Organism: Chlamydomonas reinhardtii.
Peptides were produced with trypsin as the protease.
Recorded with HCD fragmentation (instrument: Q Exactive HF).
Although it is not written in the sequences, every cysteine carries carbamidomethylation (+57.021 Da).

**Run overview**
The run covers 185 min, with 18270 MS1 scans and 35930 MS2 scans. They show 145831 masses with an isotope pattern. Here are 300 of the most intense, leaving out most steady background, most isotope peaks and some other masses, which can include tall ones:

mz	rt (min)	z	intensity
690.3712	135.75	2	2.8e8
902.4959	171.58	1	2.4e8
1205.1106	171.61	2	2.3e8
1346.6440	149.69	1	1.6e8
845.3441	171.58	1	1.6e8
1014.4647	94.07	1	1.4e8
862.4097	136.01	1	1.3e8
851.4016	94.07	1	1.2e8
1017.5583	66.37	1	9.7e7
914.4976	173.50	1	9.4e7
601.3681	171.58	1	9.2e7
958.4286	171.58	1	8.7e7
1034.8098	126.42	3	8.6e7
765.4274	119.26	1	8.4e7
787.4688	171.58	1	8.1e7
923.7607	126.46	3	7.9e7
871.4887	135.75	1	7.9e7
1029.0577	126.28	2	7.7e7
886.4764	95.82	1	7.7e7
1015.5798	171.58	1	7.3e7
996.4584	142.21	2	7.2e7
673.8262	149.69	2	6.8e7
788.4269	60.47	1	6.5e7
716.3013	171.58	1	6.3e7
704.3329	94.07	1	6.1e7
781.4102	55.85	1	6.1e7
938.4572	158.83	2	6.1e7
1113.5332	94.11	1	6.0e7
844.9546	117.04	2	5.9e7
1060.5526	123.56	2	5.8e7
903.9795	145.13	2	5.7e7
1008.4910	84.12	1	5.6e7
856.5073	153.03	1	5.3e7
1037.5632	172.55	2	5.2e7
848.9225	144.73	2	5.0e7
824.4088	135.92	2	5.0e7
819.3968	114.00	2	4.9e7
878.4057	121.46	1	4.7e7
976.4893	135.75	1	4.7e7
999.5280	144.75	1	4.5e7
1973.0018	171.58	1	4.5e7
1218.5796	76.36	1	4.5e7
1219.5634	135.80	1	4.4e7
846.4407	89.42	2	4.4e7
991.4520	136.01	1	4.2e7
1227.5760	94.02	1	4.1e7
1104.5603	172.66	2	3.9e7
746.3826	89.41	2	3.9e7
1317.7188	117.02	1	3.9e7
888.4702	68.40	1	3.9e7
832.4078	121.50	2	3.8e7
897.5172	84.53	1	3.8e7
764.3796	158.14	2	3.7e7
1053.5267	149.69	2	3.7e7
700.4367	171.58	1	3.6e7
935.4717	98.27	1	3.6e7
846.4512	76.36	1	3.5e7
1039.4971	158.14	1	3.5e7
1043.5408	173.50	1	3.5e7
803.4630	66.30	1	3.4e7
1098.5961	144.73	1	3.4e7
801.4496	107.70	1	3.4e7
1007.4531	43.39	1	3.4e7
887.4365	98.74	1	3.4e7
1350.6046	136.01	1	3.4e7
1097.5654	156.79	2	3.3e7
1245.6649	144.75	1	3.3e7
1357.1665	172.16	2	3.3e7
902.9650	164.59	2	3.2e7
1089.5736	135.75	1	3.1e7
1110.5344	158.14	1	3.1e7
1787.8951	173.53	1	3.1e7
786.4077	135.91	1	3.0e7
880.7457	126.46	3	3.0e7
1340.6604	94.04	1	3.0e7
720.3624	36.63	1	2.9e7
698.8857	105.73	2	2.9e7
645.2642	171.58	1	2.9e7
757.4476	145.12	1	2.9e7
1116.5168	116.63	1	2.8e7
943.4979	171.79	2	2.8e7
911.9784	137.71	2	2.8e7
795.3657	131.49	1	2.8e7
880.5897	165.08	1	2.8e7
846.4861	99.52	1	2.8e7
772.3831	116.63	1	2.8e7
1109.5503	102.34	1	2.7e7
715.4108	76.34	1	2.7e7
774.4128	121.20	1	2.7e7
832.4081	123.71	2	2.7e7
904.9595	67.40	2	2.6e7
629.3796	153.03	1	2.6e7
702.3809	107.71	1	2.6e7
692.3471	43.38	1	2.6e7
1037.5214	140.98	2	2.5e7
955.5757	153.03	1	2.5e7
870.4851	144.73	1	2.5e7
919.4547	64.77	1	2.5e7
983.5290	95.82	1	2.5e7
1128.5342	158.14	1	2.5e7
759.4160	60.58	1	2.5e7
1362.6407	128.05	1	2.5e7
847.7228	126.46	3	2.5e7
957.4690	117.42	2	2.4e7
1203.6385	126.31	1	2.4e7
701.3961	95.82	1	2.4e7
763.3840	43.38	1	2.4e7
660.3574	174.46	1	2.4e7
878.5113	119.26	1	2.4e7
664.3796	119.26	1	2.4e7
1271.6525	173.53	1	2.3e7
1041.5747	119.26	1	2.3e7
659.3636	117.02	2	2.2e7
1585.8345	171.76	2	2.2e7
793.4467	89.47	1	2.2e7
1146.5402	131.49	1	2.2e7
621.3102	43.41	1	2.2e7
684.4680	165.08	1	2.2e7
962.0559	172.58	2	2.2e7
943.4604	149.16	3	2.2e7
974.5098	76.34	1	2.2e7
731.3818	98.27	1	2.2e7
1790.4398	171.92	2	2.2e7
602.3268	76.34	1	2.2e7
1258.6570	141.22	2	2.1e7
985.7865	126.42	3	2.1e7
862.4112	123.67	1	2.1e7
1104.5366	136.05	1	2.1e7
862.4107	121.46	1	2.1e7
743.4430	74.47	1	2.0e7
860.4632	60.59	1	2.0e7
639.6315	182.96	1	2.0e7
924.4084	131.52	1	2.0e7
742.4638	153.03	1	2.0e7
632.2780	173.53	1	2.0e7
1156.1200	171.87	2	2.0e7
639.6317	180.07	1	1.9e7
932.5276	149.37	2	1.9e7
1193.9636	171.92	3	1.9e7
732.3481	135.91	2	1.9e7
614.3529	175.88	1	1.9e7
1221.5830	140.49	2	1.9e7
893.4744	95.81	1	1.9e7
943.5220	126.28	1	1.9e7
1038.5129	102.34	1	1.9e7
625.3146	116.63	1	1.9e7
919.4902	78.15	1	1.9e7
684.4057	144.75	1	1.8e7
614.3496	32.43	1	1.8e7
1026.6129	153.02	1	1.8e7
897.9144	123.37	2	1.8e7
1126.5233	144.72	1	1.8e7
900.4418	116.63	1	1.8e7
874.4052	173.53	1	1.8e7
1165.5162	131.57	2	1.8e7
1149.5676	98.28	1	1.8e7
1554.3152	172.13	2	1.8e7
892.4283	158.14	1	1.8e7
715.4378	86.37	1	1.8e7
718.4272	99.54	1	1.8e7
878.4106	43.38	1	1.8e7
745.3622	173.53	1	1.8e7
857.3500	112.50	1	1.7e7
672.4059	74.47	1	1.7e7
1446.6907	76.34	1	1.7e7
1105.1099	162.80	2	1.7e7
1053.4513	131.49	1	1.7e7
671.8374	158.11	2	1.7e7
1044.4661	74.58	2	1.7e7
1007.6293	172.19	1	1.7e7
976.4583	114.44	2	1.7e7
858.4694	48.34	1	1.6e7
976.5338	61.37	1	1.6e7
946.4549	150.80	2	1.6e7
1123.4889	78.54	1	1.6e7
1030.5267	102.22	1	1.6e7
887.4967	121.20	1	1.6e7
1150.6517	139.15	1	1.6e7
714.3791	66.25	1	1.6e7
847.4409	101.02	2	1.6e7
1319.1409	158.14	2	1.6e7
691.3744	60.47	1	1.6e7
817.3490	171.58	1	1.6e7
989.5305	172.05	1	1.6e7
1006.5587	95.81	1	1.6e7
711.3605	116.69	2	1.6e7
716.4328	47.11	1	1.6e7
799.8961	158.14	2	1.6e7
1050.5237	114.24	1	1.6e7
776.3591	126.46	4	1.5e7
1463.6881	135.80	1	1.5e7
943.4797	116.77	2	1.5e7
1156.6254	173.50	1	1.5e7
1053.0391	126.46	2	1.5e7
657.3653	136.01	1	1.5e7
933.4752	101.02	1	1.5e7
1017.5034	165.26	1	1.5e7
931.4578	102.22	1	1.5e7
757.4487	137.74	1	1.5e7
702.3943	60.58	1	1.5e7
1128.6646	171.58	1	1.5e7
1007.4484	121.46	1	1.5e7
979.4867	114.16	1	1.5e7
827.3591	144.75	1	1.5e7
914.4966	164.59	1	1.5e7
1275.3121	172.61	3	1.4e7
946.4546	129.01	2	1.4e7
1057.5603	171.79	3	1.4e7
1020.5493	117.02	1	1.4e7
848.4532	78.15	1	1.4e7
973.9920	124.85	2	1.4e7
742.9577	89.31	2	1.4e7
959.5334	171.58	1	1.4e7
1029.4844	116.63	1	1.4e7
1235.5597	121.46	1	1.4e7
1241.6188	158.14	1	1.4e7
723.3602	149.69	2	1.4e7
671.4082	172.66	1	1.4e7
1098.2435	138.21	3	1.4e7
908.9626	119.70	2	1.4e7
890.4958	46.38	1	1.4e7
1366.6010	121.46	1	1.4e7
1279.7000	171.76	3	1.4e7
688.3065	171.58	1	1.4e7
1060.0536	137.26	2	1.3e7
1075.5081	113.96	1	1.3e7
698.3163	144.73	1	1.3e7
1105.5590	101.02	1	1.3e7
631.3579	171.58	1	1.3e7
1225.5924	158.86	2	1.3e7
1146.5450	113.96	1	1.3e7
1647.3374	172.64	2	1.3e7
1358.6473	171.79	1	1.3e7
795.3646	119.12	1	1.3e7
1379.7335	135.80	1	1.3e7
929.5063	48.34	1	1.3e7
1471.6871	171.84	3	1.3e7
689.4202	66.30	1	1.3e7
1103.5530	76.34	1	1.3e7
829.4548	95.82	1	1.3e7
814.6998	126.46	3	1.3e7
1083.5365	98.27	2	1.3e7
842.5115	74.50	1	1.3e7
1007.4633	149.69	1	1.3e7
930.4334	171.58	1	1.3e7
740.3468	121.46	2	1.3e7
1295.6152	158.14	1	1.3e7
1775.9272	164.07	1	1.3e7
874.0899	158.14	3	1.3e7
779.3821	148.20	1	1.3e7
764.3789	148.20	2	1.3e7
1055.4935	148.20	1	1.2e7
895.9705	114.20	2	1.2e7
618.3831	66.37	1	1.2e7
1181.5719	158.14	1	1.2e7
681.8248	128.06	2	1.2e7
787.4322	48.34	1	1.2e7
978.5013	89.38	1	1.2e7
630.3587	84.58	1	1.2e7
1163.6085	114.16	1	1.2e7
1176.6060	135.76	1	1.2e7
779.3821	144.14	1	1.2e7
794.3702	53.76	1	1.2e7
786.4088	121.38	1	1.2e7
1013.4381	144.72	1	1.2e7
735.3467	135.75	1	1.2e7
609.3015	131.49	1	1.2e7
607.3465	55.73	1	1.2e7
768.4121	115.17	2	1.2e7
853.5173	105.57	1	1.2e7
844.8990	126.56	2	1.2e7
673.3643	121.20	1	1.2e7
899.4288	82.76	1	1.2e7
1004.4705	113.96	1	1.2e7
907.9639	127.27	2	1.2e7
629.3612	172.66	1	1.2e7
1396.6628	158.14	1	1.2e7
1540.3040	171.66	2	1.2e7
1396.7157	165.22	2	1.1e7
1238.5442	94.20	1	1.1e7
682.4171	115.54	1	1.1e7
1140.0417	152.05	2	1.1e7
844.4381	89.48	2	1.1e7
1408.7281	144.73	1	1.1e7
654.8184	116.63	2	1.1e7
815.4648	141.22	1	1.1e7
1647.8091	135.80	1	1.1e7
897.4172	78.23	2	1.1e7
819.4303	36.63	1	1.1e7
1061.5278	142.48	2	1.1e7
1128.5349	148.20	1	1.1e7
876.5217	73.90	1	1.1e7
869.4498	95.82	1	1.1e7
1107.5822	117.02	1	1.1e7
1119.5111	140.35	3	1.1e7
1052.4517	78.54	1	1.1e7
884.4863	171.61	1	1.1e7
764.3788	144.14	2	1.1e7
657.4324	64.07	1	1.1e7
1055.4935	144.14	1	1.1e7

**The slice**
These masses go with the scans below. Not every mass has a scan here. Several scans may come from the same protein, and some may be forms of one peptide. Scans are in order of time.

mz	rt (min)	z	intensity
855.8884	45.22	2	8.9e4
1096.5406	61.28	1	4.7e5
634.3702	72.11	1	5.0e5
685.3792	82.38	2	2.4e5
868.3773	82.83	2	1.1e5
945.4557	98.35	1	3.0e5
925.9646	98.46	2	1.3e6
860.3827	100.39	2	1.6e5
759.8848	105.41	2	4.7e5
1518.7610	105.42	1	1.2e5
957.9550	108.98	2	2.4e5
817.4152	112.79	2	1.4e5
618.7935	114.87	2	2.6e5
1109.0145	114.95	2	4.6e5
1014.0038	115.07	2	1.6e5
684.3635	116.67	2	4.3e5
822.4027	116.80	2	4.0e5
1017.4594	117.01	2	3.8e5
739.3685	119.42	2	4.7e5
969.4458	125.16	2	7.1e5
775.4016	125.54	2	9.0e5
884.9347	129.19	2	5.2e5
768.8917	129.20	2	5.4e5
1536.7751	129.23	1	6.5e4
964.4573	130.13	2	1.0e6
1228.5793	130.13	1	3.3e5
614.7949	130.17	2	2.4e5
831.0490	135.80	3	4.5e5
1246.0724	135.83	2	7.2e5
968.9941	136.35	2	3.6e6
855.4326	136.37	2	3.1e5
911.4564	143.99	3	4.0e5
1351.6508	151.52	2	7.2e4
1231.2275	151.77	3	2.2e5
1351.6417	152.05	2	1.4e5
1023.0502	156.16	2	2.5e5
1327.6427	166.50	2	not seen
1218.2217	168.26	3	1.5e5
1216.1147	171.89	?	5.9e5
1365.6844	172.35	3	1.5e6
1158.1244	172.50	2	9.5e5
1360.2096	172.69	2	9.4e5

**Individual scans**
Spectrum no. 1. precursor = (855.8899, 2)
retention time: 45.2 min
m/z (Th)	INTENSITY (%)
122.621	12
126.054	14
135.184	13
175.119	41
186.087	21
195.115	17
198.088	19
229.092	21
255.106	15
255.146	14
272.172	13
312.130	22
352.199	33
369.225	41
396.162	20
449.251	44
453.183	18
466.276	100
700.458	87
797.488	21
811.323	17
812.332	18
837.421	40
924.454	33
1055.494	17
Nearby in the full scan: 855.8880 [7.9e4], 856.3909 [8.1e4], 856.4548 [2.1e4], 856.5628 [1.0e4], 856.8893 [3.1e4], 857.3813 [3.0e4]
Match: AGGGGGGGANMSGGEGAPPPR (0.90)
Annotated peaks: y1 +R at 175.119; y2 +P at 272.172; y3 +P at 369.225; y4 +P at 466.276; y9 at 837.421; y10 +S at 924.454; y11 +M at 1055.494; b3 +AGG at 186.087; y2-NH3 at 255.146; y3-NH3 at 352.199; y4-NH3 at 449.251; b7-H2O at 396.162; b8-H2O at 453.183; internal-PP at 195.115; internal-GGGG at 229.092

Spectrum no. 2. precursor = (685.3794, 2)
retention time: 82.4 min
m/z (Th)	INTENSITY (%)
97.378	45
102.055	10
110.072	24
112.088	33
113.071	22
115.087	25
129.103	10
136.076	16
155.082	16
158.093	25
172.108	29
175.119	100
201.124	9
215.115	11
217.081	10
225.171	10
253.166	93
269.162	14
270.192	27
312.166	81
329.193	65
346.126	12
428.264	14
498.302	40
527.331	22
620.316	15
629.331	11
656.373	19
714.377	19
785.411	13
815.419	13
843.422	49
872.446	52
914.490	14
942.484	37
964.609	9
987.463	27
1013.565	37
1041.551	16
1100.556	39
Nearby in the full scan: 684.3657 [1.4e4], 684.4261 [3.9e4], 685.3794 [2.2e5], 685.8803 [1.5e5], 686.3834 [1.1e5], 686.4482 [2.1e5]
Match: LRLDSEEVVPGR (0.99)
Annotated peaks: y1 +R at 175.119; y3 +PG at 329.193; y4 +V at 428.264; y5 +V at 527.331; y6 +E at 656.373; y7 +E at 785.411; y8 +S at 872.446; y9 +D at 987.463; y10 +L at 1100.556; b2 +LR at 270.192; b4 +LD at 498.302; b6 +SE at 714.377; b7 +E at 843.422; b8 +V at 942.484; b9 +V at 1041.551; y1-NH3 at 158.093; y2-NH3 at 215.115; y3-NH3 at 312.166; y11-NH3^2+ at 620.316; b2-NH3 at 253.166; a7 at 815.419; a8 at 914.490; a9 at 1013.565; internal-PG at 155.082; internal-SE at 217.081; internal-SEE at 346.126; imm E at 102.055; imm R-NH3 at 112.088

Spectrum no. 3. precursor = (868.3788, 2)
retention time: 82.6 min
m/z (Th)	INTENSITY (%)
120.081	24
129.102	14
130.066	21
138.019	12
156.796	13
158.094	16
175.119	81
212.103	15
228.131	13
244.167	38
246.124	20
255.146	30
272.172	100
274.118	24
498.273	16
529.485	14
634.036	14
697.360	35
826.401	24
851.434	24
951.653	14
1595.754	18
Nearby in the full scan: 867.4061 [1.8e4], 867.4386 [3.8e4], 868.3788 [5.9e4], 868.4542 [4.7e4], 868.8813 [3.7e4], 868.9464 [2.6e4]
Match: SWTCM[+15.9949]EVEGAAPEPR (0.90)
Annotated peaks: y1 +R at 175.119; y2 +P at 272.172; y4 +PE at 498.273; y7 +GAA at 697.360; y8 +E at 826.401; b2 +SW at 274.118; y1-NH3 at 158.094; y2-NH3 at 255.146; a2 at 246.124

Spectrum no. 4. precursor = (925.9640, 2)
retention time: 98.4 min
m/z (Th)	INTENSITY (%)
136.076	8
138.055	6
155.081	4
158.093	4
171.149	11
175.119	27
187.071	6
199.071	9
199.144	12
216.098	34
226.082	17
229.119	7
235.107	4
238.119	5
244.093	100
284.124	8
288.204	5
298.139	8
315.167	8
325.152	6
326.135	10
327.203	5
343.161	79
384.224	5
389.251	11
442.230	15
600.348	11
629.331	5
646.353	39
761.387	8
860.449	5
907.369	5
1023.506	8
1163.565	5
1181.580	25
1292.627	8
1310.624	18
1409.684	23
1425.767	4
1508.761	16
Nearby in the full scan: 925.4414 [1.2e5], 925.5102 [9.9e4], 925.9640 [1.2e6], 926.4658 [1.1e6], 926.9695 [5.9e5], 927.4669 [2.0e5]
Match: NEVVVEGTYVDQETIR (0.99)
Annotated peaks: y1 +R at 175.119; y2 +I at 288.204; y3 +T at 389.251; y5 +QE at 646.353; y6 +D at 761.387; y7 +V at 860.449; y8 +Y at 1023.506; y10 +GT at 1181.580; y11 +E at 1310.624; y12 +V at 1409.684; y13 +V at 1508.761; b2 +NE at 244.093; b3 +V at 343.161; b4 +V at 442.230; y1-NH3 at 158.093; y5-NH3 at 629.331; y10-H2O at 1163.565; b2-H2O at 226.082; b3-H2O at 325.152; b3-NH3 at 326.135; a2 at 216.098; a3 at 315.167; internal-VV-CO at 171.149; internal-EG at 187.071; internal-VV at 199.144; internal-EV at 229.119; imm Y at 136.076

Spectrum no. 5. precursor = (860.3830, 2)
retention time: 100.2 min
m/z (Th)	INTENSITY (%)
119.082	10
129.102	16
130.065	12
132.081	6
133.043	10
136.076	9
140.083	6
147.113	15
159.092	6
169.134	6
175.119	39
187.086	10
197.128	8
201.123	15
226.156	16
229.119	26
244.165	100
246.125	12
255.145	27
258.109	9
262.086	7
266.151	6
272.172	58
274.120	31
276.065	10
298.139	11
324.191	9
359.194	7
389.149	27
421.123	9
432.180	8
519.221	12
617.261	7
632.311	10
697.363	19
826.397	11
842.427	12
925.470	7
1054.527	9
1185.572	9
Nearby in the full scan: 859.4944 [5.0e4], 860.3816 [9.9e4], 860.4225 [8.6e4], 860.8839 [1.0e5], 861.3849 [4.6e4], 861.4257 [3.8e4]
Against scan 3, this peptide measures about 15.99 Da lighter. Shared peaks include that scan's b2, y1, y2, y7 and y8.
Match: SWTCMEVEGAAPEPR (0.99)
Annotated peaks: y1 +R at 175.119; y2 +P at 272.172; y7 at 697.363; y8 +E at 826.397; y9 +V at 925.470; y10 +E at 1054.527; y11 +M at 1185.572; b2 +SW at 274.120; y2-NH3 at 255.145; a2 at 246.125; internal-EGA at 258.109; internal-APE at 298.139; internal-CME at 421.123; imm C(cam) at 133.043; imm W at 159.092

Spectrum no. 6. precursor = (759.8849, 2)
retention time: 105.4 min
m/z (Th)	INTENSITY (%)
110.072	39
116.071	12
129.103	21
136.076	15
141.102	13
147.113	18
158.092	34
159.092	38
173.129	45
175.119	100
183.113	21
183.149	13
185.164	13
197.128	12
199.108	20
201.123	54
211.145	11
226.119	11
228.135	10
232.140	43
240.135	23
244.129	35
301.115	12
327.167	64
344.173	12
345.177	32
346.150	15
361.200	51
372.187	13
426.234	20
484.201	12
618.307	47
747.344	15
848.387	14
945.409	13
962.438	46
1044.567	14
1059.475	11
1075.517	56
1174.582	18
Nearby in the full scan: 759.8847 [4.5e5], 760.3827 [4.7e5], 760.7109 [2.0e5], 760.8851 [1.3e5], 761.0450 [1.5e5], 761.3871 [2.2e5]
Match: SGVTVLNTEGAEWR (0.99)
Annotated peaks: y1 +R at 175.119; y2 +W at 361.200; y5 +GAE at 618.307; y6 +E at 747.344; y7 +T at 848.387; y8 +N at 962.438; y9 +L at 1075.517; y10 +V at 1174.582; b3 +SGV at 244.129; b4 +T at 345.177; y1-NH3 at 158.092; y2-NH3 at 344.173; y8-NH3 at 945.409; b3-H2O at 226.119; b4-H2O at 327.167; b5-H2O at 426.234; internal-VT-CO at 173.129; internal-VT-H2O at 183.113; internal-VT at 201.123; internal-LN at 228.135; imm W at 159.092

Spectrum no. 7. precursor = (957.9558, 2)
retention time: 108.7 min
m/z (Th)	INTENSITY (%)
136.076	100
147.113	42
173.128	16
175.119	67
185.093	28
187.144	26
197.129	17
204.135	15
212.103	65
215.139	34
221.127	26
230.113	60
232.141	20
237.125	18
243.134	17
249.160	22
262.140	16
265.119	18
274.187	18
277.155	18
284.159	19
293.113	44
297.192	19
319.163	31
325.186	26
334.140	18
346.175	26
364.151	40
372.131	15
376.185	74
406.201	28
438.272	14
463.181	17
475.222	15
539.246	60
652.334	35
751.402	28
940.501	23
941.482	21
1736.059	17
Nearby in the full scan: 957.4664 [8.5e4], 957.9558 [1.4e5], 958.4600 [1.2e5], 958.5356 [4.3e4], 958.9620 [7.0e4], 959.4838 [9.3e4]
Match: GATICTM[+15.9949]GNELVLYGGDK (0.90)
Annotated peaks: y1 +K at 147.113; y2 +D at 262.140; y3 +G at 319.163; y4 +G at 376.185; y5 +Y at 539.246; y6 +L at 652.334; y7 +V at 751.402; b3 +GAT at 230.113; b3-H2O at 212.103; b4-H2O at 325.186; internal-TI-CO at 187.144; internal-TI-H2O at 197.129; internal-TI at 215.139; internal-EL at 243.134; internal-LY-CO at 249.160; internal-LY at 277.155; imm Y at 136.076

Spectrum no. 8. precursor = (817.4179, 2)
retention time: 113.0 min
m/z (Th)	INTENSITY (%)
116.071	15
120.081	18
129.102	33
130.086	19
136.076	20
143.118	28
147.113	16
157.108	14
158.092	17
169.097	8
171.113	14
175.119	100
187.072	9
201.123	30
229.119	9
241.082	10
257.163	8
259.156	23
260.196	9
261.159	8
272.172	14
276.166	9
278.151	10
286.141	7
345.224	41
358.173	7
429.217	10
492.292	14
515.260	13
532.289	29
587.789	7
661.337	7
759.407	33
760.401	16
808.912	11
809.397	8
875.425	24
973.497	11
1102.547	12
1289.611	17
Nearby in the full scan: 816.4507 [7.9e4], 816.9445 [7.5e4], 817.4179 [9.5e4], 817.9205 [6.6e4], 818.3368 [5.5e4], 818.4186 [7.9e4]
Match: RFLDEVDLGEDAVR (0.99)
Annotated peaks: y1 +R at 175.119; y3 +AV at 345.224; y7 at 759.407; y9 +VD at 973.497; y10 +E at 1102.547; b4 at 532.289; b5 +E at 661.337; b6 +V at 760.401; b7 +D at 875.425; b10^2+ +LGE at 587.789; b11 +D at 1289.611; y1-H2O at 157.108; y1-NH3 at 158.092; y2-NH3 at 257.163; b4-NH3 at 515.260; b7-H2O^2+ at 429.217; p-NH3^2+ at 808.912; internal-LG-CO at 143.118; internal-LG at 171.113; internal-GE at 187.072; internal-LD-CO at 201.123; internal-LD at 229.119; internal-FL at 261.159; internal-DLG at 286.141; imm F at 120.081

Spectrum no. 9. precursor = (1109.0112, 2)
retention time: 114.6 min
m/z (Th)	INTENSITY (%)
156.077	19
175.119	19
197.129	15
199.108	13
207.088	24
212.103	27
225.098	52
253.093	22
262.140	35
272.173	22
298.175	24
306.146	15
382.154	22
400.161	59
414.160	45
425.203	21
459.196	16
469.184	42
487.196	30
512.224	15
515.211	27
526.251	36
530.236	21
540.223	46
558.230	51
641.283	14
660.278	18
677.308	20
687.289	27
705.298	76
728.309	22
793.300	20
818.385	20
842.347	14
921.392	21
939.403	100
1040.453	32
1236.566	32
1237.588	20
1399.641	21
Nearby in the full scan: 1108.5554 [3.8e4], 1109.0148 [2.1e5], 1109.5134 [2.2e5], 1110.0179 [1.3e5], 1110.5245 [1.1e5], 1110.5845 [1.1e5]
Match: FDHSAFIYPVTPNSDTYDK (0.99)
Annotated peaks: y2 +DK at 262.140; y3 +Y at 425.203; y4 +T at 526.251; y5 +D at 641.283; y6 +S at 728.309; y7 +N at 842.347; y8 +P at 939.403; y9 +T at 1040.453; y11 +PV at 1236.566; y12 +Y at 1399.641; b3 +FDH at 400.161; b4 +S at 487.196; b5 +A at 558.230; b6 +F at 705.298; b7 +I at 818.385; y8-H2O at 921.392; y9-NH3^2+ at 512.224; b3-H2O at 382.154; b4-H2O at 469.184; b5-H2O at 540.223; b6-H2O at 687.289; a4 at 459.196; a5 at 530.236; a6 at 677.308; internal-PV at 197.129; internal-TP at 199.108; internal-HS-H2O at 207.088; internal-PN at 212.103; internal-HS at 225.098; internal-DH at 253.093; internal-PVT at 298.175; internal-SAF at 306.146; internal-PNSD at 414.160; internal-PNSDT at 515.211

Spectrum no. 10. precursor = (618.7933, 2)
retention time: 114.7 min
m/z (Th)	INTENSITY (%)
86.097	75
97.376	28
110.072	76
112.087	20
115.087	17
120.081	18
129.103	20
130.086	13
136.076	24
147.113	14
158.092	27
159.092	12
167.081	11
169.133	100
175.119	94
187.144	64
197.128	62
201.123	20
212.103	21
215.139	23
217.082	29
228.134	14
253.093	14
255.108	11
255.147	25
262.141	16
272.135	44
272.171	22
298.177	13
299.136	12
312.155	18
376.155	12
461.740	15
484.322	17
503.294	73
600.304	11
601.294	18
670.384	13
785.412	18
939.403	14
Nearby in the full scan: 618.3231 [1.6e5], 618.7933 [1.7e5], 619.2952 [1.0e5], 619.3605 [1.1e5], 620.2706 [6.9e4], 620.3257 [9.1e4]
Match: PVTPNSDTYDK (0.65); or none of these (0.35)
Annotated peaks: y1 +K at 147.113; y2 +D at 262.141; y8 at 939.403; b2 +PV at 197.128; b3 +T at 298.177; y1-H2O at 129.103; y1-NH3 at 130.086; a2 at 169.133; internal-PNS at 299.136; imm Y at 136.076

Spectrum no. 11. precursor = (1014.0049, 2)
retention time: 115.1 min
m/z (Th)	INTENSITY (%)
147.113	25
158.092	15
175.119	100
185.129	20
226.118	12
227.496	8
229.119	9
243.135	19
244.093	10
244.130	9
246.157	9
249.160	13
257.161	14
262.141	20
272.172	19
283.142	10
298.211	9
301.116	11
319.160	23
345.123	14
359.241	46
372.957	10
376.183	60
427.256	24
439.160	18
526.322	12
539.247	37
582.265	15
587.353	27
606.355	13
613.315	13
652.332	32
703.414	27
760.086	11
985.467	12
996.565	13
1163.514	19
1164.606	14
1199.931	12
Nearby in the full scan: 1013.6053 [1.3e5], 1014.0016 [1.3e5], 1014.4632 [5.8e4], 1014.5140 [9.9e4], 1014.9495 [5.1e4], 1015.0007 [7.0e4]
Against scan 7, the neutral mass is about 112.10 Da heavier. Shared peaks include that scan's y1, y2, y3, y4, y5 and y6.
Match: KGATICTMGNELVLYGGDK (0.99)
Annotated peaks: y1 +K at 147.113; y2 +D at 262.141; y3 +G at 319.160; y4 +G at 376.183; y5 +Y at 539.247; y6 +L at 652.332; y11 at 1164.606; b3 +KGA at 257.161; b11 at 1163.514; b11^2+ at 582.265; y2-H2O at 244.130; b6-H2O at 613.315; internal-GNE at 301.116

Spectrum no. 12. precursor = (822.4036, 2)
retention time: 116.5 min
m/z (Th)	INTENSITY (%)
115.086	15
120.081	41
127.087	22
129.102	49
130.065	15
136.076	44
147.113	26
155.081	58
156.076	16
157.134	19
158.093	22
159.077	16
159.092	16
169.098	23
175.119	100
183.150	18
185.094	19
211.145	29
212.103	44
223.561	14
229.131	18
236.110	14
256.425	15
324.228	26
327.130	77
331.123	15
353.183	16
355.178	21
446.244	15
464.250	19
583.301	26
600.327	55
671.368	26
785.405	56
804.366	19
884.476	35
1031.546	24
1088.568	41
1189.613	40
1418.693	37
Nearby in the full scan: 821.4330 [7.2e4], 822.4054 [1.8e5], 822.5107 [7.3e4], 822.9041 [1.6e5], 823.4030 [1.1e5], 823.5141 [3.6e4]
Match: GAPGGDTGFVNAPWAAR (0.99)
Annotated peaks: y1 +R at 175.119; y5 at 600.327; y6 +A at 671.368; y7 +N at 785.405; y8 +V at 884.476; y9 +F at 1031.546; y10 +G at 1088.568; y11 +T at 1189.613; y14 +GGD at 1418.693; y1-NH3 at 158.093; y2-NH3 at 229.131; y5-NH3 at 583.301; internal-PG-CO at 127.087; internal-PG at 155.081; internal-TG at 159.077; internal-AP at 169.098; internal-PGG at 212.103; internal-PGGD at 327.130; internal-GGDT at 331.123; internal-APW at 355.178; imm F at 120.081; imm W at 159.092

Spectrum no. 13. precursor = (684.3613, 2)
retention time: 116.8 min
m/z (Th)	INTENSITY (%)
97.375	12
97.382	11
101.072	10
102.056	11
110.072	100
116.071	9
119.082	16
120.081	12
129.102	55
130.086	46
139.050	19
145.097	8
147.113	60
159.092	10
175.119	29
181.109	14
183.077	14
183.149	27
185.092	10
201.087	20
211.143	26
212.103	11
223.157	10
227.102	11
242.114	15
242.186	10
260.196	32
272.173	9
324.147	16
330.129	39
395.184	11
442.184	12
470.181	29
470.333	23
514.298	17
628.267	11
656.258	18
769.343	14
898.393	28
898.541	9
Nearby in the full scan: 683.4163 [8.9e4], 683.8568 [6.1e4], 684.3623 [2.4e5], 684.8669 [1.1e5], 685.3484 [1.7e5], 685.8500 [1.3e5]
Match: TCAHWLEPILK (0.99)
Annotated peaks: y1 +K at 147.113; y2 +L at 260.196; y4 +PI at 470.333; y7 +WLE at 898.541; b4 at 470.181; b5 +W at 656.258; b6 +L at 769.343; b7 +E at 898.393; y1-H2O at 129.102; y1-NH3 at 130.086; y2-H2O at 242.186; a4 at 442.184; a5 at 628.267; internal-PI-CO at 183.149; internal-PI at 211.143; internal-EP at 227.102; internal-HW at 324.147; internal-AHW at 395.184; imm E at 102.056; imm H at 110.072; imm W at 159.092

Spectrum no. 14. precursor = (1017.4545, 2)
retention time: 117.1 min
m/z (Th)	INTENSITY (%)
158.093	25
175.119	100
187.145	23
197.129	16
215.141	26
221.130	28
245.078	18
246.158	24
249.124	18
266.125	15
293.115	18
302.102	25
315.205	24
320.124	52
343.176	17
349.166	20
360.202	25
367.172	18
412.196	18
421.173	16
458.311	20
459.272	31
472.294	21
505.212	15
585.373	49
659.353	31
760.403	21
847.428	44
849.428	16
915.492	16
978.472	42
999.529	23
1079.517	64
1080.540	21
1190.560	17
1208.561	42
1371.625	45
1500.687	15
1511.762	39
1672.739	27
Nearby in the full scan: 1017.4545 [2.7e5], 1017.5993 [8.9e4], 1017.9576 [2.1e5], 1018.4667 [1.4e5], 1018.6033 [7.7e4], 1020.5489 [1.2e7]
Match: LTFGDEYETMSTAEVNAR (0.90)
Annotated peaks: y1 +R at 175.119; y2 +A at 246.158; y3 +N at 360.202; y4 +V at 459.272; y6 +AE at 659.353; y7 +T at 760.403; y8 +S at 847.428; y9 +M at 978.472; y10 +T at 1079.517; y11 +E at 1208.561; y12 +Y at 1371.625; y13 +E at 1500.687; y15 +GD at 1672.739; b2 +LT at 215.141; y1-NH3 at 158.093; y3-NH3 at 343.176; y11-H2O at 1190.560; b2-H2O at 197.129; a2 at 187.145; internal-TF-CO at 221.130; internal-DE at 245.078; internal-TF at 249.124; internal-EY at 293.115; internal-GDE at 302.102; internal-FGD at 320.124; internal-TFGD at 421.173

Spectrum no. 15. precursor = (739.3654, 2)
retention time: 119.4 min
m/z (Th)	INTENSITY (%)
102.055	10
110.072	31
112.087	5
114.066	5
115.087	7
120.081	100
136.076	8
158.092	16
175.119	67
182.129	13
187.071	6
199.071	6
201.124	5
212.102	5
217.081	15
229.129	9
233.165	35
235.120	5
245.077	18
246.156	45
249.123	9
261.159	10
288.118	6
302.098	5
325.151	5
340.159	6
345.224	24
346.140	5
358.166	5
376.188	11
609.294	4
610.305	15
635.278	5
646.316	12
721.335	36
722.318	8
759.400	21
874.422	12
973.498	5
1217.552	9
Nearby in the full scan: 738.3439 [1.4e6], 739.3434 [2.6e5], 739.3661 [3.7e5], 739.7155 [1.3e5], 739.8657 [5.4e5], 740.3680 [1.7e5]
Against scan 8, the neutral mass is about 156.11 Da lighter. Shared peaks include scan 8's y1, y3, y7 and y9. Moved by the same mass: that scan's b4 to 376.188 (b3 here).
Match: FLDEVDLGEDAVR (0.99)
Annotated peaks: y1 +R at 175.119; y3 +AV at 345.224; y6 +GED at 646.316; y7 +L at 759.400; y8 +D at 874.422; y9 +V at 973.498; y11 +DE at 1217.552; y11^2+ at 609.294; b2 +FL at 261.159; b3 +D at 376.188; y1-NH3 at 158.092; a2 at 233.165; internal-GE at 187.071; internal-DE-CO at 217.081; internal-DE at 245.077; internal-GED at 302.098; imm E at 102.055; imm R-NH3 at 112.087; imm F at 120.081

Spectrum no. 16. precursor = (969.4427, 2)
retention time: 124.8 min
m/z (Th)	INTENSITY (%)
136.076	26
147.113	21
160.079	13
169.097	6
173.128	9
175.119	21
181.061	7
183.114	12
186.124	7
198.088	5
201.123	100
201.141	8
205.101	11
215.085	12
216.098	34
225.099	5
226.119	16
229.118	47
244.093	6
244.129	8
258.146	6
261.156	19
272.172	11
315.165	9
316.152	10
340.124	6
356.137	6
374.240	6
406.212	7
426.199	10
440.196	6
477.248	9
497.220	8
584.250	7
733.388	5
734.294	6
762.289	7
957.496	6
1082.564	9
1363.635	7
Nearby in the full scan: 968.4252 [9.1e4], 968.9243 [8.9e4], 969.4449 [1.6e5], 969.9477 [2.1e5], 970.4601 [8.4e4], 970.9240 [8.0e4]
Match: DLSQMYQDSHMLDLNK (0.99)
Annotated peaks: y1 +K at 147.113; y2 +N at 261.156; y3 +L at 374.240; y6 +MLD at 733.388; y11 at 1363.635; b2 +DL at 229.118; b3 +S at 316.152; y2-NH3 at 244.129; b4-H2O at 426.199; a2 at 201.123; internal-SQ-H2O at 198.088; internal-SQ at 216.098; internal-SH at 225.099; internal-QD at 244.093; internal-DSH at 340.124; internal-SHM at 356.137; internal-HMLD at 497.220; imm Y at 136.076

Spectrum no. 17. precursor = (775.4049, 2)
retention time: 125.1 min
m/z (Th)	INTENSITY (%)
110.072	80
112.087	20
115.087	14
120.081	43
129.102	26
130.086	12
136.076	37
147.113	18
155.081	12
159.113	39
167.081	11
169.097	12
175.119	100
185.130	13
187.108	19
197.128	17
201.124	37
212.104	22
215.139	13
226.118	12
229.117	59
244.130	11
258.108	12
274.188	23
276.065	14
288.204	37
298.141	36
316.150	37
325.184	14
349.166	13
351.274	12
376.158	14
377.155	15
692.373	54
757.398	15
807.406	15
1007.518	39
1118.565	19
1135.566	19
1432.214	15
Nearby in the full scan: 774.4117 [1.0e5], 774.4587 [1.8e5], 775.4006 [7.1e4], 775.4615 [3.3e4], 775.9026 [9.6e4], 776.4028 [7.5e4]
Match: LDSVQSLDFQELR (0.99)
Annotated peaks: y1 +R at 175.119; y2 +L at 288.204; y5 +FQE at 692.373; y6 +D at 807.406; y8 +SL at 1007.518; y9 +Q at 1135.566; b2 +LD at 229.117; b3 +S at 316.150; y9-NH3 at 1118.565; b3-H2O at 298.141; a2 at 201.124; internal-SV-CO at 159.113; internal-SV-H2O at 169.097; internal-SV at 187.108; internal-QE at 258.108; imm R-NH3 at 112.087; imm F at 120.081

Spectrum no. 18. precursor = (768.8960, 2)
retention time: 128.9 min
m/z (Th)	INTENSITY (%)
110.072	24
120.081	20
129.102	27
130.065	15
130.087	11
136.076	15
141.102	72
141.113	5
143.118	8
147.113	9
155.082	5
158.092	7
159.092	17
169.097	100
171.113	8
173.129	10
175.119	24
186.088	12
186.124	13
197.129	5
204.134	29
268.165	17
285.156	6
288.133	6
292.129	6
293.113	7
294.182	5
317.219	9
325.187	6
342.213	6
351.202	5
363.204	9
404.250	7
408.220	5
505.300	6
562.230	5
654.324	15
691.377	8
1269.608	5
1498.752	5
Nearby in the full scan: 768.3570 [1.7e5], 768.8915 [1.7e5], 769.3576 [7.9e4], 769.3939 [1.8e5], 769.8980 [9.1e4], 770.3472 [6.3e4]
Match: PAVGQYETWTSIGK (0.99)
Annotated peaks: y1 +K at 147.113; y2 +G at 204.134; y3 +I at 317.219; y4 +S at 404.250; y5 +T at 505.300; y6 +W at 691.377; y11 at 1269.608; b2 +PA at 169.097; b3 +V at 268.165; b4 +G at 325.187; y1-H2O at 129.102; y1-NH3 at 130.087; y2-H2O at 186.124; a2 at 141.102; internal-AV-CO at 143.118; internal-GQ-CO at 158.092; internal-AV at 171.113; internal-GQ at 186.088; internal-VGQ at 285.156; internal-TW at 288.133; internal-QY at 292.129; internal-YE at 293.113; imm Y at 136.076; imm W at 159.092

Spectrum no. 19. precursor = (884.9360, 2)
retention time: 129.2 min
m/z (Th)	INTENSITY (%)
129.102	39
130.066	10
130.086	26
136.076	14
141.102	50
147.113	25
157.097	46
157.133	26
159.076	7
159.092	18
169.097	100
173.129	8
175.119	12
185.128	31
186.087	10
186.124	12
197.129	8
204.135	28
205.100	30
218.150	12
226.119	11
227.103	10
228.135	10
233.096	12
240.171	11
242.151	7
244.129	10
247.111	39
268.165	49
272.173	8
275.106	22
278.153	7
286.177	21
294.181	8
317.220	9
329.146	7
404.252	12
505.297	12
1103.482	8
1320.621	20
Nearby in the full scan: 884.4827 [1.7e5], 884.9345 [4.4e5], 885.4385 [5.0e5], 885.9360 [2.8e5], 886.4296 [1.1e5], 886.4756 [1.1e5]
Compared with scan 18, the neutral mass is about 232.08 Da heavier. The two peak together, so the shorter may have broken off the longer in the ion source. Recurring here: that scan's y1, y2, y3, y4 and y5.
Match: TMPAVGQYETWTSIGK (0.90)
Annotated peaks: y1 +K at 147.113; y2 +G at 204.135; y3 +I at 317.220; y4 +S at 404.252; y5 +T at 505.297; b2 +TM at 233.096; y1-H2O at 129.102; y1-NH3 at 130.086; y2-H2O at 186.124; a2 at 205.100; internal-AVG at 228.135; internal-PAV at 268.165; imm Y at 136.076; imm W at 159.092

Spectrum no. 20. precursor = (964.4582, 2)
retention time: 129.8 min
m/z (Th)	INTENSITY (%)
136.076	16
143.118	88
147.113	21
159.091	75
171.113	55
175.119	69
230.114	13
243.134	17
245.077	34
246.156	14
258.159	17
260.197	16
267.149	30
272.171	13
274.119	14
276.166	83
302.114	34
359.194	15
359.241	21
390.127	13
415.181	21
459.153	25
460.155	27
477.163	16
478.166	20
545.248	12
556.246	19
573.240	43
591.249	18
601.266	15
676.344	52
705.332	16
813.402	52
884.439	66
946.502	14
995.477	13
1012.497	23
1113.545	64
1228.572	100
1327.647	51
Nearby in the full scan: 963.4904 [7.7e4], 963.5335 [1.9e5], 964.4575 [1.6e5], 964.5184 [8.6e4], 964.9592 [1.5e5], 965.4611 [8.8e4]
Match: GLEDWVDTQAHGMELAR (0.99)
Annotated peaks: y1 +R at 175.119; y2 +A at 246.156; y3 +L at 359.241; y6 +GME at 676.344; y7 +H at 813.402; y8 +A at 884.439; y9 +Q at 1012.497; y10 +T at 1113.545; y11 +D at 1228.572; y12 +V at 1327.647; b2 +GL at 171.113; b4 +ED at 415.181; b5 +W at 601.266; y9-NH3 at 995.477; a2 at 143.118; internal-TQ at 230.114; internal-LE at 243.134; internal-ED at 245.077; internal-DW-CO at 274.119; internal-DW at 302.114; imm W at 159.091

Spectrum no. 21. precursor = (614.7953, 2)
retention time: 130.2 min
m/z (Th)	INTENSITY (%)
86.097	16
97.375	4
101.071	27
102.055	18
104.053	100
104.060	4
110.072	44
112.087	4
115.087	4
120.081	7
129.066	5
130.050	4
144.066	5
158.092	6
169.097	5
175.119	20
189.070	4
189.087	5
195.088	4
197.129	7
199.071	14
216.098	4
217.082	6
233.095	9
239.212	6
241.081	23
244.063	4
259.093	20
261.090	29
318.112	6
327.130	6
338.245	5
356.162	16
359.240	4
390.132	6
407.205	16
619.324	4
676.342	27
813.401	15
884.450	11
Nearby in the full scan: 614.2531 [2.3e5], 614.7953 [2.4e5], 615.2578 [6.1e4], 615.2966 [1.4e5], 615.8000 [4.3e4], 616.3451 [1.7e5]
Relative to scan 20, the neutral mass is about 699.33 Da lighter. The peaks in common include that scan's y1, y3, y6, y7 and y8.
Match: DTQAHGMELAR (0.99)
Annotated peaks: y1 +R at 175.119; y3 +LA at 359.240; y5 +ME at 619.324; y6 +G at 676.342; y7 +H at 813.401; y7^2+ at 407.205; y8 +A at 884.450; b2 +DT at 217.082; y1-NH3 at 158.092; b2-H2O at 199.071; b3-H2O at 327.130; a2 at 189.087; internal-GM at 189.070; internal-HG at 195.088; internal-ME-CO at 233.095; internal-ME at 261.090; internal-GME at 318.112; imm L/I at 86.097; imm Q at 101.071; imm E at 102.055; imm M at 104.053; imm H at 110.072; imm R-NH3 at 112.087

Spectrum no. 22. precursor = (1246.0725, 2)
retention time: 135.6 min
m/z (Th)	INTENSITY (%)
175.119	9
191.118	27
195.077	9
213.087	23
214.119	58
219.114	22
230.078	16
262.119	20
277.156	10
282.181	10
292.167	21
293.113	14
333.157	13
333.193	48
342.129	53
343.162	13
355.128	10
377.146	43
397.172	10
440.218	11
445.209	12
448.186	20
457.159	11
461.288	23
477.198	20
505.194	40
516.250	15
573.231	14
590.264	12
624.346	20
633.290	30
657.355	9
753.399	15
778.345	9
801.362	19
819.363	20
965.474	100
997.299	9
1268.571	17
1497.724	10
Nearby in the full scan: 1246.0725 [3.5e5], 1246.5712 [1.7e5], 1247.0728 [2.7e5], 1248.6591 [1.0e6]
Match: AAAFNDLYELDTSDPDEYKWK (0.90)
Annotated peaks: y2 +WK at 333.193; y3 +K at 461.288; y4 +Y at 624.346; y5 +E at 753.399; y7 +PD at 965.474; y10 +TSD at 1268.571; b3 +AAA at 214.119; b6 +FND at 590.264; b6-NH3 at 573.231; internal-AFN at 333.157; internal-PDE at 342.129; internal-NDL at 343.162; internal-FND at 377.146; internal-AFND at 448.186; internal-DPDE at 457.159; internal-PDEY at 505.194; internal-PDEYK at 633.290; internal-PDEYKW at 819.363

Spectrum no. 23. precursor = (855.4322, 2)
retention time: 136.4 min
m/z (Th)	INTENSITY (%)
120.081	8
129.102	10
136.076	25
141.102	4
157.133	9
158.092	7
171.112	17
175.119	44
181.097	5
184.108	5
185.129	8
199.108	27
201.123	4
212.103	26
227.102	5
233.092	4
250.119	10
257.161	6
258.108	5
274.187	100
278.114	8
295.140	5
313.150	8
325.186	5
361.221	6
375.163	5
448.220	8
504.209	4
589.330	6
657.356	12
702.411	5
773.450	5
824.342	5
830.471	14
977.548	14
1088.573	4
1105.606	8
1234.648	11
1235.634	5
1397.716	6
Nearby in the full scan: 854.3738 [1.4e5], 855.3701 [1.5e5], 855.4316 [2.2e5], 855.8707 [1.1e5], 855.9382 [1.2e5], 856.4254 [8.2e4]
Match: TPNYEQFGALTVDVR (0.99)
Annotated peaks: y1 +R at 175.119; y2 +V at 274.187; y5 +TVD at 589.330; y6 +L at 702.411; y7 +A at 773.450; y8 +G at 830.471; y9 +F at 977.548; y10 +Q at 1105.606; y11 +E at 1234.648; y12 +Y at 1397.716; b2 +TP at 199.108; b3 +N at 313.150; y1-NH3 at 158.092; y2-NH3 at 257.161; y10-NH3 at 1088.573; b2-H2O at 181.097; b3-H2O at 295.140; a2 at 171.112; internal-AL-CO at 157.133; internal-PN-CO at 184.108; internal-AL at 185.129; internal-TV at 201.123; internal-PN at 212.103; internal-NY-CO at 250.119; internal-EQ at 258.108; internal-NY at 278.114; internal-PNYE at 504.209; imm F at 120.081; imm Y at 136.076

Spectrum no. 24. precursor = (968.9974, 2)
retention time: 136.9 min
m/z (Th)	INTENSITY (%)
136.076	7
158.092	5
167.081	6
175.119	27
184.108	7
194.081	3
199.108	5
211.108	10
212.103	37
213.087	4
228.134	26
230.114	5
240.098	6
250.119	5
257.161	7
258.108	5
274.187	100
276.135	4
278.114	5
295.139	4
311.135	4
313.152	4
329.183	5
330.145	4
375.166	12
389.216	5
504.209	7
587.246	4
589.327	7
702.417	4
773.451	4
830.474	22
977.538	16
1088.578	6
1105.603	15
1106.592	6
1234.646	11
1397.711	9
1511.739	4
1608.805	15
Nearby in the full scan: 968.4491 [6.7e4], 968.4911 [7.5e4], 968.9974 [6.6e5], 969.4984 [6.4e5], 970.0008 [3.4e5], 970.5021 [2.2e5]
Compared with scan 23, this peptide measures about 227.13 Da heavier. The two peak together, so the shorter may have broken off the longer in the ion source. Recurring here: scan 23's y5, y6, y7, y8, y9, y10, y11 and y12.
Match: VQTPNYEQFGALTVDVR (0.99)
Annotated peaks: y1 +R at 175.119; y2 +V at 274.187; y3 +D at 389.216; y5 +TV at 589.327; y6 +L at 702.417; y7 +A at 773.451; y8 +G at 830.474; y9 +F at 977.538; y10 +Q at 1105.603; y11 +E at 1234.646; y12 +Y at 1397.711; y13 +N at 1511.739; y14 +P at 1608.805; b2 +VQ at 228.134; b3 +T at 329.183; y1-NH3 at 158.092; y2-NH3 at 257.161; y10-NH3 at 1088.578; b2-NH3 at 211.108; internal-PN-CO at 184.108; internal-TP at 199.108; internal-PN at 212.103; internal-QT at 230.114; internal-EQ-H2O at 240.098; internal-NY-CO at 250.119; internal-EQ at 258.108; internal-QF at 276.135; internal-NY at 278.114; internal-TPN-H2O at 295.139; internal-TPN at 313.152; internal-PNY at 375.166; internal-PNYE at 504.209; imm Y at 136.076

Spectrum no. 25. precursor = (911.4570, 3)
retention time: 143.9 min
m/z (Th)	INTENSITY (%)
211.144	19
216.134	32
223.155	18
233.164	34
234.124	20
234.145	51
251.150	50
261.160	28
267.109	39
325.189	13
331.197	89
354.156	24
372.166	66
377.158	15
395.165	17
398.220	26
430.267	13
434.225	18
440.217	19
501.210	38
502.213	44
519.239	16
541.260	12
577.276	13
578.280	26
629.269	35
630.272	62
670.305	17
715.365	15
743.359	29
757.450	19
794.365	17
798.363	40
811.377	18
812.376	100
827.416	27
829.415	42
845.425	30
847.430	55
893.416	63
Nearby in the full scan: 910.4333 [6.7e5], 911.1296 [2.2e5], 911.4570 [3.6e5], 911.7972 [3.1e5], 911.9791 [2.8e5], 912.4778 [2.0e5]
Match: LFLHGGM[+15.9949]DAASKPLN[+0.9840]DGWLFDVPSK (0.25); or LFLHGGM[+15.9949]DAASKPLNDGWLFDVPSK with an M+1 precursor (0.20); or none of these (0.55)
The 1 Da shift has two readings: isotope or deamidation.
Annotated peaks (first sequence): y2 +SK at 234.145; y3 +P at 331.197; y4 +V at 430.267; b2 +LF at 261.160; y2-H2O at 216.134; a2 at 233.164

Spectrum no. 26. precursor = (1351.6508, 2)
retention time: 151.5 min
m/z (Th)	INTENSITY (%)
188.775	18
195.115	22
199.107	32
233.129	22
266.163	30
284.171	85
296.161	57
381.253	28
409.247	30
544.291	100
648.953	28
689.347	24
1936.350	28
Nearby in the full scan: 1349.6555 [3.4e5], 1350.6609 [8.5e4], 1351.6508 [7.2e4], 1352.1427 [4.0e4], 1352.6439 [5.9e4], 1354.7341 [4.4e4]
Match: PPTLPYEICNNVCDGIESVPYHK (0.60); or none of these (0.40)
Annotated peaks: y2 +HK at 284.171; y4 +PY at 544.291; b2 +PP at 195.115; b3 +T at 296.161; b4 +L at 409.247; y2-H2O at 266.163; a4 at 381.253

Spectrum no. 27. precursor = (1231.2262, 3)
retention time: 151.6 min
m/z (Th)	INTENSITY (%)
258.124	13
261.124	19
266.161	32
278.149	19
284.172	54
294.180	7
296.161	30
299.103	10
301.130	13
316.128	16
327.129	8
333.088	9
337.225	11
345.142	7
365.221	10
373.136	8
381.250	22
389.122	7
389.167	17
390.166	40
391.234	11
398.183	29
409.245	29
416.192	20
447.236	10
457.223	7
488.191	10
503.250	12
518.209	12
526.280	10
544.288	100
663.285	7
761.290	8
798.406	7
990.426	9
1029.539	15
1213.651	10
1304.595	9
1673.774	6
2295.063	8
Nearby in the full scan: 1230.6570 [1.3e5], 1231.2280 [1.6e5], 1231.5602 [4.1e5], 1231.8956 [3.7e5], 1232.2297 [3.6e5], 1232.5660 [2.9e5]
Match: MAWENETQPPTLPYEICNNVCDGIESVPYHK (0.90)
Annotated peaks: y2 +HK at 284.172; y3 +Y at 447.236; y4 +P at 544.288; y9 at 1029.539; y11 +CD at 1304.595; b3 +MAW at 389.167; b4 +E at 518.209; b6 +NE at 761.290; y2-H2O at 266.161; y4-H2O at 526.280; internal-PPT-H2O at 278.149; internal-PPT at 296.161; internal-NET-H2O at 327.129; internal-CDG at 333.088; internal-NET at 345.142; internal-ENE at 373.136; internal-CNN at 389.122; internal-PYE at 390.166; internal-PYH at 398.183; internal-PPTL at 409.245; internal-CNNV at 488.191; internal-LPYE at 503.250; internal-PYEIC at 663.285

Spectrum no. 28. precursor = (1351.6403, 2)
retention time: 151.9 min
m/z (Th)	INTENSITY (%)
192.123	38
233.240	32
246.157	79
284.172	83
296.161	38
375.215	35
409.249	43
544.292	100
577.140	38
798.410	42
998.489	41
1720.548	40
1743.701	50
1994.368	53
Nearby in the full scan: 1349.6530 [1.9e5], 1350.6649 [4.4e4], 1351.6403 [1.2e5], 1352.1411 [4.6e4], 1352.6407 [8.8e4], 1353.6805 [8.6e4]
Match: PPTLPYEICNNVCDGIESVPYHK (0.60); or none of these (0.40)
Annotated peaks: y2 +HK at 284.172; y4 +PY at 544.292; b3 +PPT at 296.161; b4 +L at 409.249; b7 +PYE at 798.410

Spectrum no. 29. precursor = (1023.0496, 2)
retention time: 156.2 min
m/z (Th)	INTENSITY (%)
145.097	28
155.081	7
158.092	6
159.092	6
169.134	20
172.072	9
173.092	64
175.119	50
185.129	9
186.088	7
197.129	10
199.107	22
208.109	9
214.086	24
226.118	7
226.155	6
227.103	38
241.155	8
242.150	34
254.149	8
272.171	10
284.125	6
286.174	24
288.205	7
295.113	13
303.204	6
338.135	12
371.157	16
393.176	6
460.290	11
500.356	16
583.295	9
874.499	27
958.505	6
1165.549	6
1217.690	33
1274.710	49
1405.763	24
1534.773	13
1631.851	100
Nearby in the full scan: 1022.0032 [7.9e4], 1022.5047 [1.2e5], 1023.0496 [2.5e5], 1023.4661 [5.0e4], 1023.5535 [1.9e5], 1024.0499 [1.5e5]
Match: TAIQPEMGPVFGSTELVIR (0.99)
Annotated peaks: y1 +R at 175.119; y2 +I at 288.205; y4 +LV at 500.356; y8 at 874.499; y11 +PVF at 1217.690; y12 +G at 1274.710; y13 +M at 1405.763; y15 +PE at 1631.851; b2 +TA at 173.092; b3 +I at 286.174; y1-NH3 at 158.092; b2-H2O at 155.081; a2 at 145.097; internal-PV-CO at 169.134; internal-AI at 185.129; internal-PV at 197.129; internal-PE-CO at 199.107; internal-QP at 226.118; internal-PE at 227.103; internal-IQ at 242.150; internal-GPV at 254.149; internal-FGST at 393.176

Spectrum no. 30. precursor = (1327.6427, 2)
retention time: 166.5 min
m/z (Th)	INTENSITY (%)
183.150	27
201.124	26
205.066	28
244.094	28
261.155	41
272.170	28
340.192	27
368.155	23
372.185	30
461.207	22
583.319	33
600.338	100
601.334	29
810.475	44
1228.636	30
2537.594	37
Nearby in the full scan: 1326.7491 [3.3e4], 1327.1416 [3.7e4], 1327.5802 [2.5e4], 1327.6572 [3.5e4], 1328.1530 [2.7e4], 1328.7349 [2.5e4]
Match: ALGM[+15.9949]ESCVGIEYVPFSSPLPLENK with an M+1 precursor (0.60); or none of these (0.40)
Annotated peaks: y2 +NK at 261.155; y5 +PLE at 600.338; y7 +PL at 810.475; y11 at 1228.636; y3-H2O at 372.185; y5-NH3 at 583.319; internal-GM[+15.9949] at 205.066; internal-EN at 244.094

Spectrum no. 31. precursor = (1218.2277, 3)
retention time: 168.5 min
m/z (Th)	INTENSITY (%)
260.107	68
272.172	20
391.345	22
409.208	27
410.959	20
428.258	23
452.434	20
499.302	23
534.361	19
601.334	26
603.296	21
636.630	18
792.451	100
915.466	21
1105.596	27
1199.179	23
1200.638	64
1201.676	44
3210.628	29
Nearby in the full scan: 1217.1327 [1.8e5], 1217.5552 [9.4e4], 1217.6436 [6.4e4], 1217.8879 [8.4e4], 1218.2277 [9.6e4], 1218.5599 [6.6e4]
Match: GMMQYLNTVEVMDCGSQMWSTPPVDHGVAPVGR with an M+3 precursor (0.55); or none of these (0.45)
Annotated peaks: y4 at 428.258; y5 +A at 499.302; y8 +HGV at 792.451; y12 at 1200.638; internal-PPVD at 409.208

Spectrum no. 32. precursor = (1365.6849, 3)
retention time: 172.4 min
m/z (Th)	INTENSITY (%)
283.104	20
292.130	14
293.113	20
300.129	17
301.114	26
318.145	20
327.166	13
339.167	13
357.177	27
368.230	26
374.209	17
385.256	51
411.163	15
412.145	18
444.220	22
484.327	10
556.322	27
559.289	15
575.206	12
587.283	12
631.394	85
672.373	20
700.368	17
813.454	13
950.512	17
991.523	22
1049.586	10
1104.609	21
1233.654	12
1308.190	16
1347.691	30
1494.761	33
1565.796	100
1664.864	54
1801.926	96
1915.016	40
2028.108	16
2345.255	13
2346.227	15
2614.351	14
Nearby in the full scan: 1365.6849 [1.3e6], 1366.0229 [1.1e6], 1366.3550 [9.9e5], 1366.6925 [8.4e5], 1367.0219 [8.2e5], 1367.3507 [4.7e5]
Match: DLQN[+0.9840]GQYEVQYAAPTAGPYLIHVAFNELGTSDFVPIR (0.55); or DLQNGQYEVQYAAPTAGPYLIHVAFNELGTSDFVPIR with an M+1 precursor (0.30); or none of these (0.15)
The 1 Da shift has two readings: isotope or deamidation.
Annotated peaks (first sequence): y3 +PIR at 385.256; y4 +V at 484.327; y5 +F at 631.394; y9 at 991.523; y10 +L at 1104.609; y11 +E at 1233.654; y12 +N at 1347.691; y13 +F at 1494.761; y14 +A at 1565.796; y15 +V at 1664.864; y16 +H at 1801.926; y17 +I at 1915.016; y18 +L at 2028.108; y21 +GPY at 2345.255; y24 +PTA at 2614.351; b3 +DLQ at 357.177; y3-NH3 at 368.230; b3-H2O at 339.167; internal-QY at 292.130; internal-YE at 293.113; internal-QN[+0.9840]G at 301.114; internal-GPY at 318.145; internal-PTAG at 327.166; internal-PYL at 374.209; internal-PTAGPY at 587.283

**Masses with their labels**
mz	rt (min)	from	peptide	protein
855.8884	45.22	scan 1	AGGGGGGGANMSGGEGAPPPR	Nephrocystin 3-like N-terminal domain-containing protein (A0A2K3E799)
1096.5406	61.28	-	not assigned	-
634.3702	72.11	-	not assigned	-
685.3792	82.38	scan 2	LRLDSEEVVPGR	a variant or close relative of ODA11
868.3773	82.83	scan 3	SWTCM[+15.9949]EVEGAAPEPR	ODA11
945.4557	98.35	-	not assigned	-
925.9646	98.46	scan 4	NEVVVEGTYVDQETIR	ODA11
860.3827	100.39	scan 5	SWTCMEVEGAAPEPR	ODA11
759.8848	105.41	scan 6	SGVTVLNTEGAEWR	ODA11
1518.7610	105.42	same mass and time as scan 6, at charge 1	SGVTVLNTEGAEWR	ODA11
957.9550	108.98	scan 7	GATICTM[+15.9949]GNELVLYGGDK	ODA11
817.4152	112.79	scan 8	RFLDEVDLGEDAVR	a variant or close relative of ODA11
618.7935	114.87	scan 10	PVTPNSDTYDK (uncertain)	ODA11, if the peptide is right
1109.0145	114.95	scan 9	FDHSAFIYPVTPNSDTYDK	ODA11
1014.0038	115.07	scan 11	KGATICTMGNELVLYGGDK	ODA11
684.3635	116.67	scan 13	TCAHWLEPILK	ODA11
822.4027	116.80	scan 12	GAPGGDTGFVNAPWAAR	Uncharacterized protein (A8IEJ6)
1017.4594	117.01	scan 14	LTFGDEYETMSTAEVNAR	Nephrocystin 3-like N-terminal domain-containing protein (A0A2K3E799)
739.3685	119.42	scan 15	FLDEVDLGEDAVR	a variant or close relative of ODA11
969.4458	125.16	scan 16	DLSQMYQDSHMLDLNK	ODA11
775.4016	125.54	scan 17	LDSVQSLDFQELR	ODA11
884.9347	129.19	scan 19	TMPAVGQYETWTSIGK	Uncharacterized protein (A8IEJ6)
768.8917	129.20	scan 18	PAVGQYETWTSIGK	Uncharacterized protein (A8IEJ6)
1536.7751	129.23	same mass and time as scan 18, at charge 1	PAVGQYETWTSIGK	Uncharacterized protein (A8IEJ6)
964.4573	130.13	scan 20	GLEDWVDTQAHGMELAR	ODA11
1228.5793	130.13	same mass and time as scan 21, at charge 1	DTQAHGMELAR	ODA11
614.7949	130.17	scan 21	DTQAHGMELAR	ODA11
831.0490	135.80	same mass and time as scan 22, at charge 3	AAAFNDLYELDTSDPDEYKWK	ODA11
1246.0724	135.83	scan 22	AAAFNDLYELDTSDPDEYKWK	ODA11
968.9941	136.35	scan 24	VQTPNYEQFGALTVDVR	ODA11
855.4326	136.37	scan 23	TPNYEQFGALTVDVR	ODA11
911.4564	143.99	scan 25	LFLHGGM[+15.9949]DAASKPLN[+0.9840]DGWLFDVPSK (only a guess)	ODA11, if the peptide is right
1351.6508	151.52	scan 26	PPTLPYEICNNVCDGIESVPYHK (uncertain)	ODA11, if the peptide is right
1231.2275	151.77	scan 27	MAWENETQPPTLPYEICNNVCDGIESVPYHK	ODA11
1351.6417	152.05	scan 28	PPTLPYEICNNVCDGIESVPYHK (uncertain)	ODA11, if the peptide is right
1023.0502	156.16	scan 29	TAIQPEMGPVFGSTELVIR	ODA11
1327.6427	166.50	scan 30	ALGM[+15.9949]ESCVGIEYVPFSSPLPLENK with an M+1 precursor (uncertain)	a variant or close relative of ODA11, if the peptide is right
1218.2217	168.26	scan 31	GMMQYLNTVEVMDCGSQMWSTPPVDHGVAPVGR with an M+3 precursor (uncertain)	a variant or close relative of ODA11, if the peptide is right
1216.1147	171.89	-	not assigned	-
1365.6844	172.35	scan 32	DLQN[+0.9840]GQYEVQYAAPTAGPYLIHVAFNELGTSDFVPIR (uncertain)	ODA11, if the peptide is right
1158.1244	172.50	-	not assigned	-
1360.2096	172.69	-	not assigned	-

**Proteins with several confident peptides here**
- Scans 1 and 14: 2 peptides of Nephrocystin 3-like N-terminal domain-containing protein (CHLRE_01g039500v5, A0A2K3E799). These scans cover residues 79-96 and 823-843 of its 1481 residues.
- Scans 2, 3, 4, 5, 6, 7, 8, 9, 11, 13, 15, 16, 17, 20, 21, 22, 23, 24, 27 and 29: 19 peptides of Dynein alpha chain, flagellar outer arm (ODA11, Q39610) or of its close relatives. Scans 10, 25, 26, 28, 30, 31 and 32 may belong here too.
- Scans 12, 18 and 19: 3 peptides of Uncharacterized protein (CHLRE_03g171800v5, A8IEJ6). These scans cover residues 2-18 and 206-221 of its 313 residues.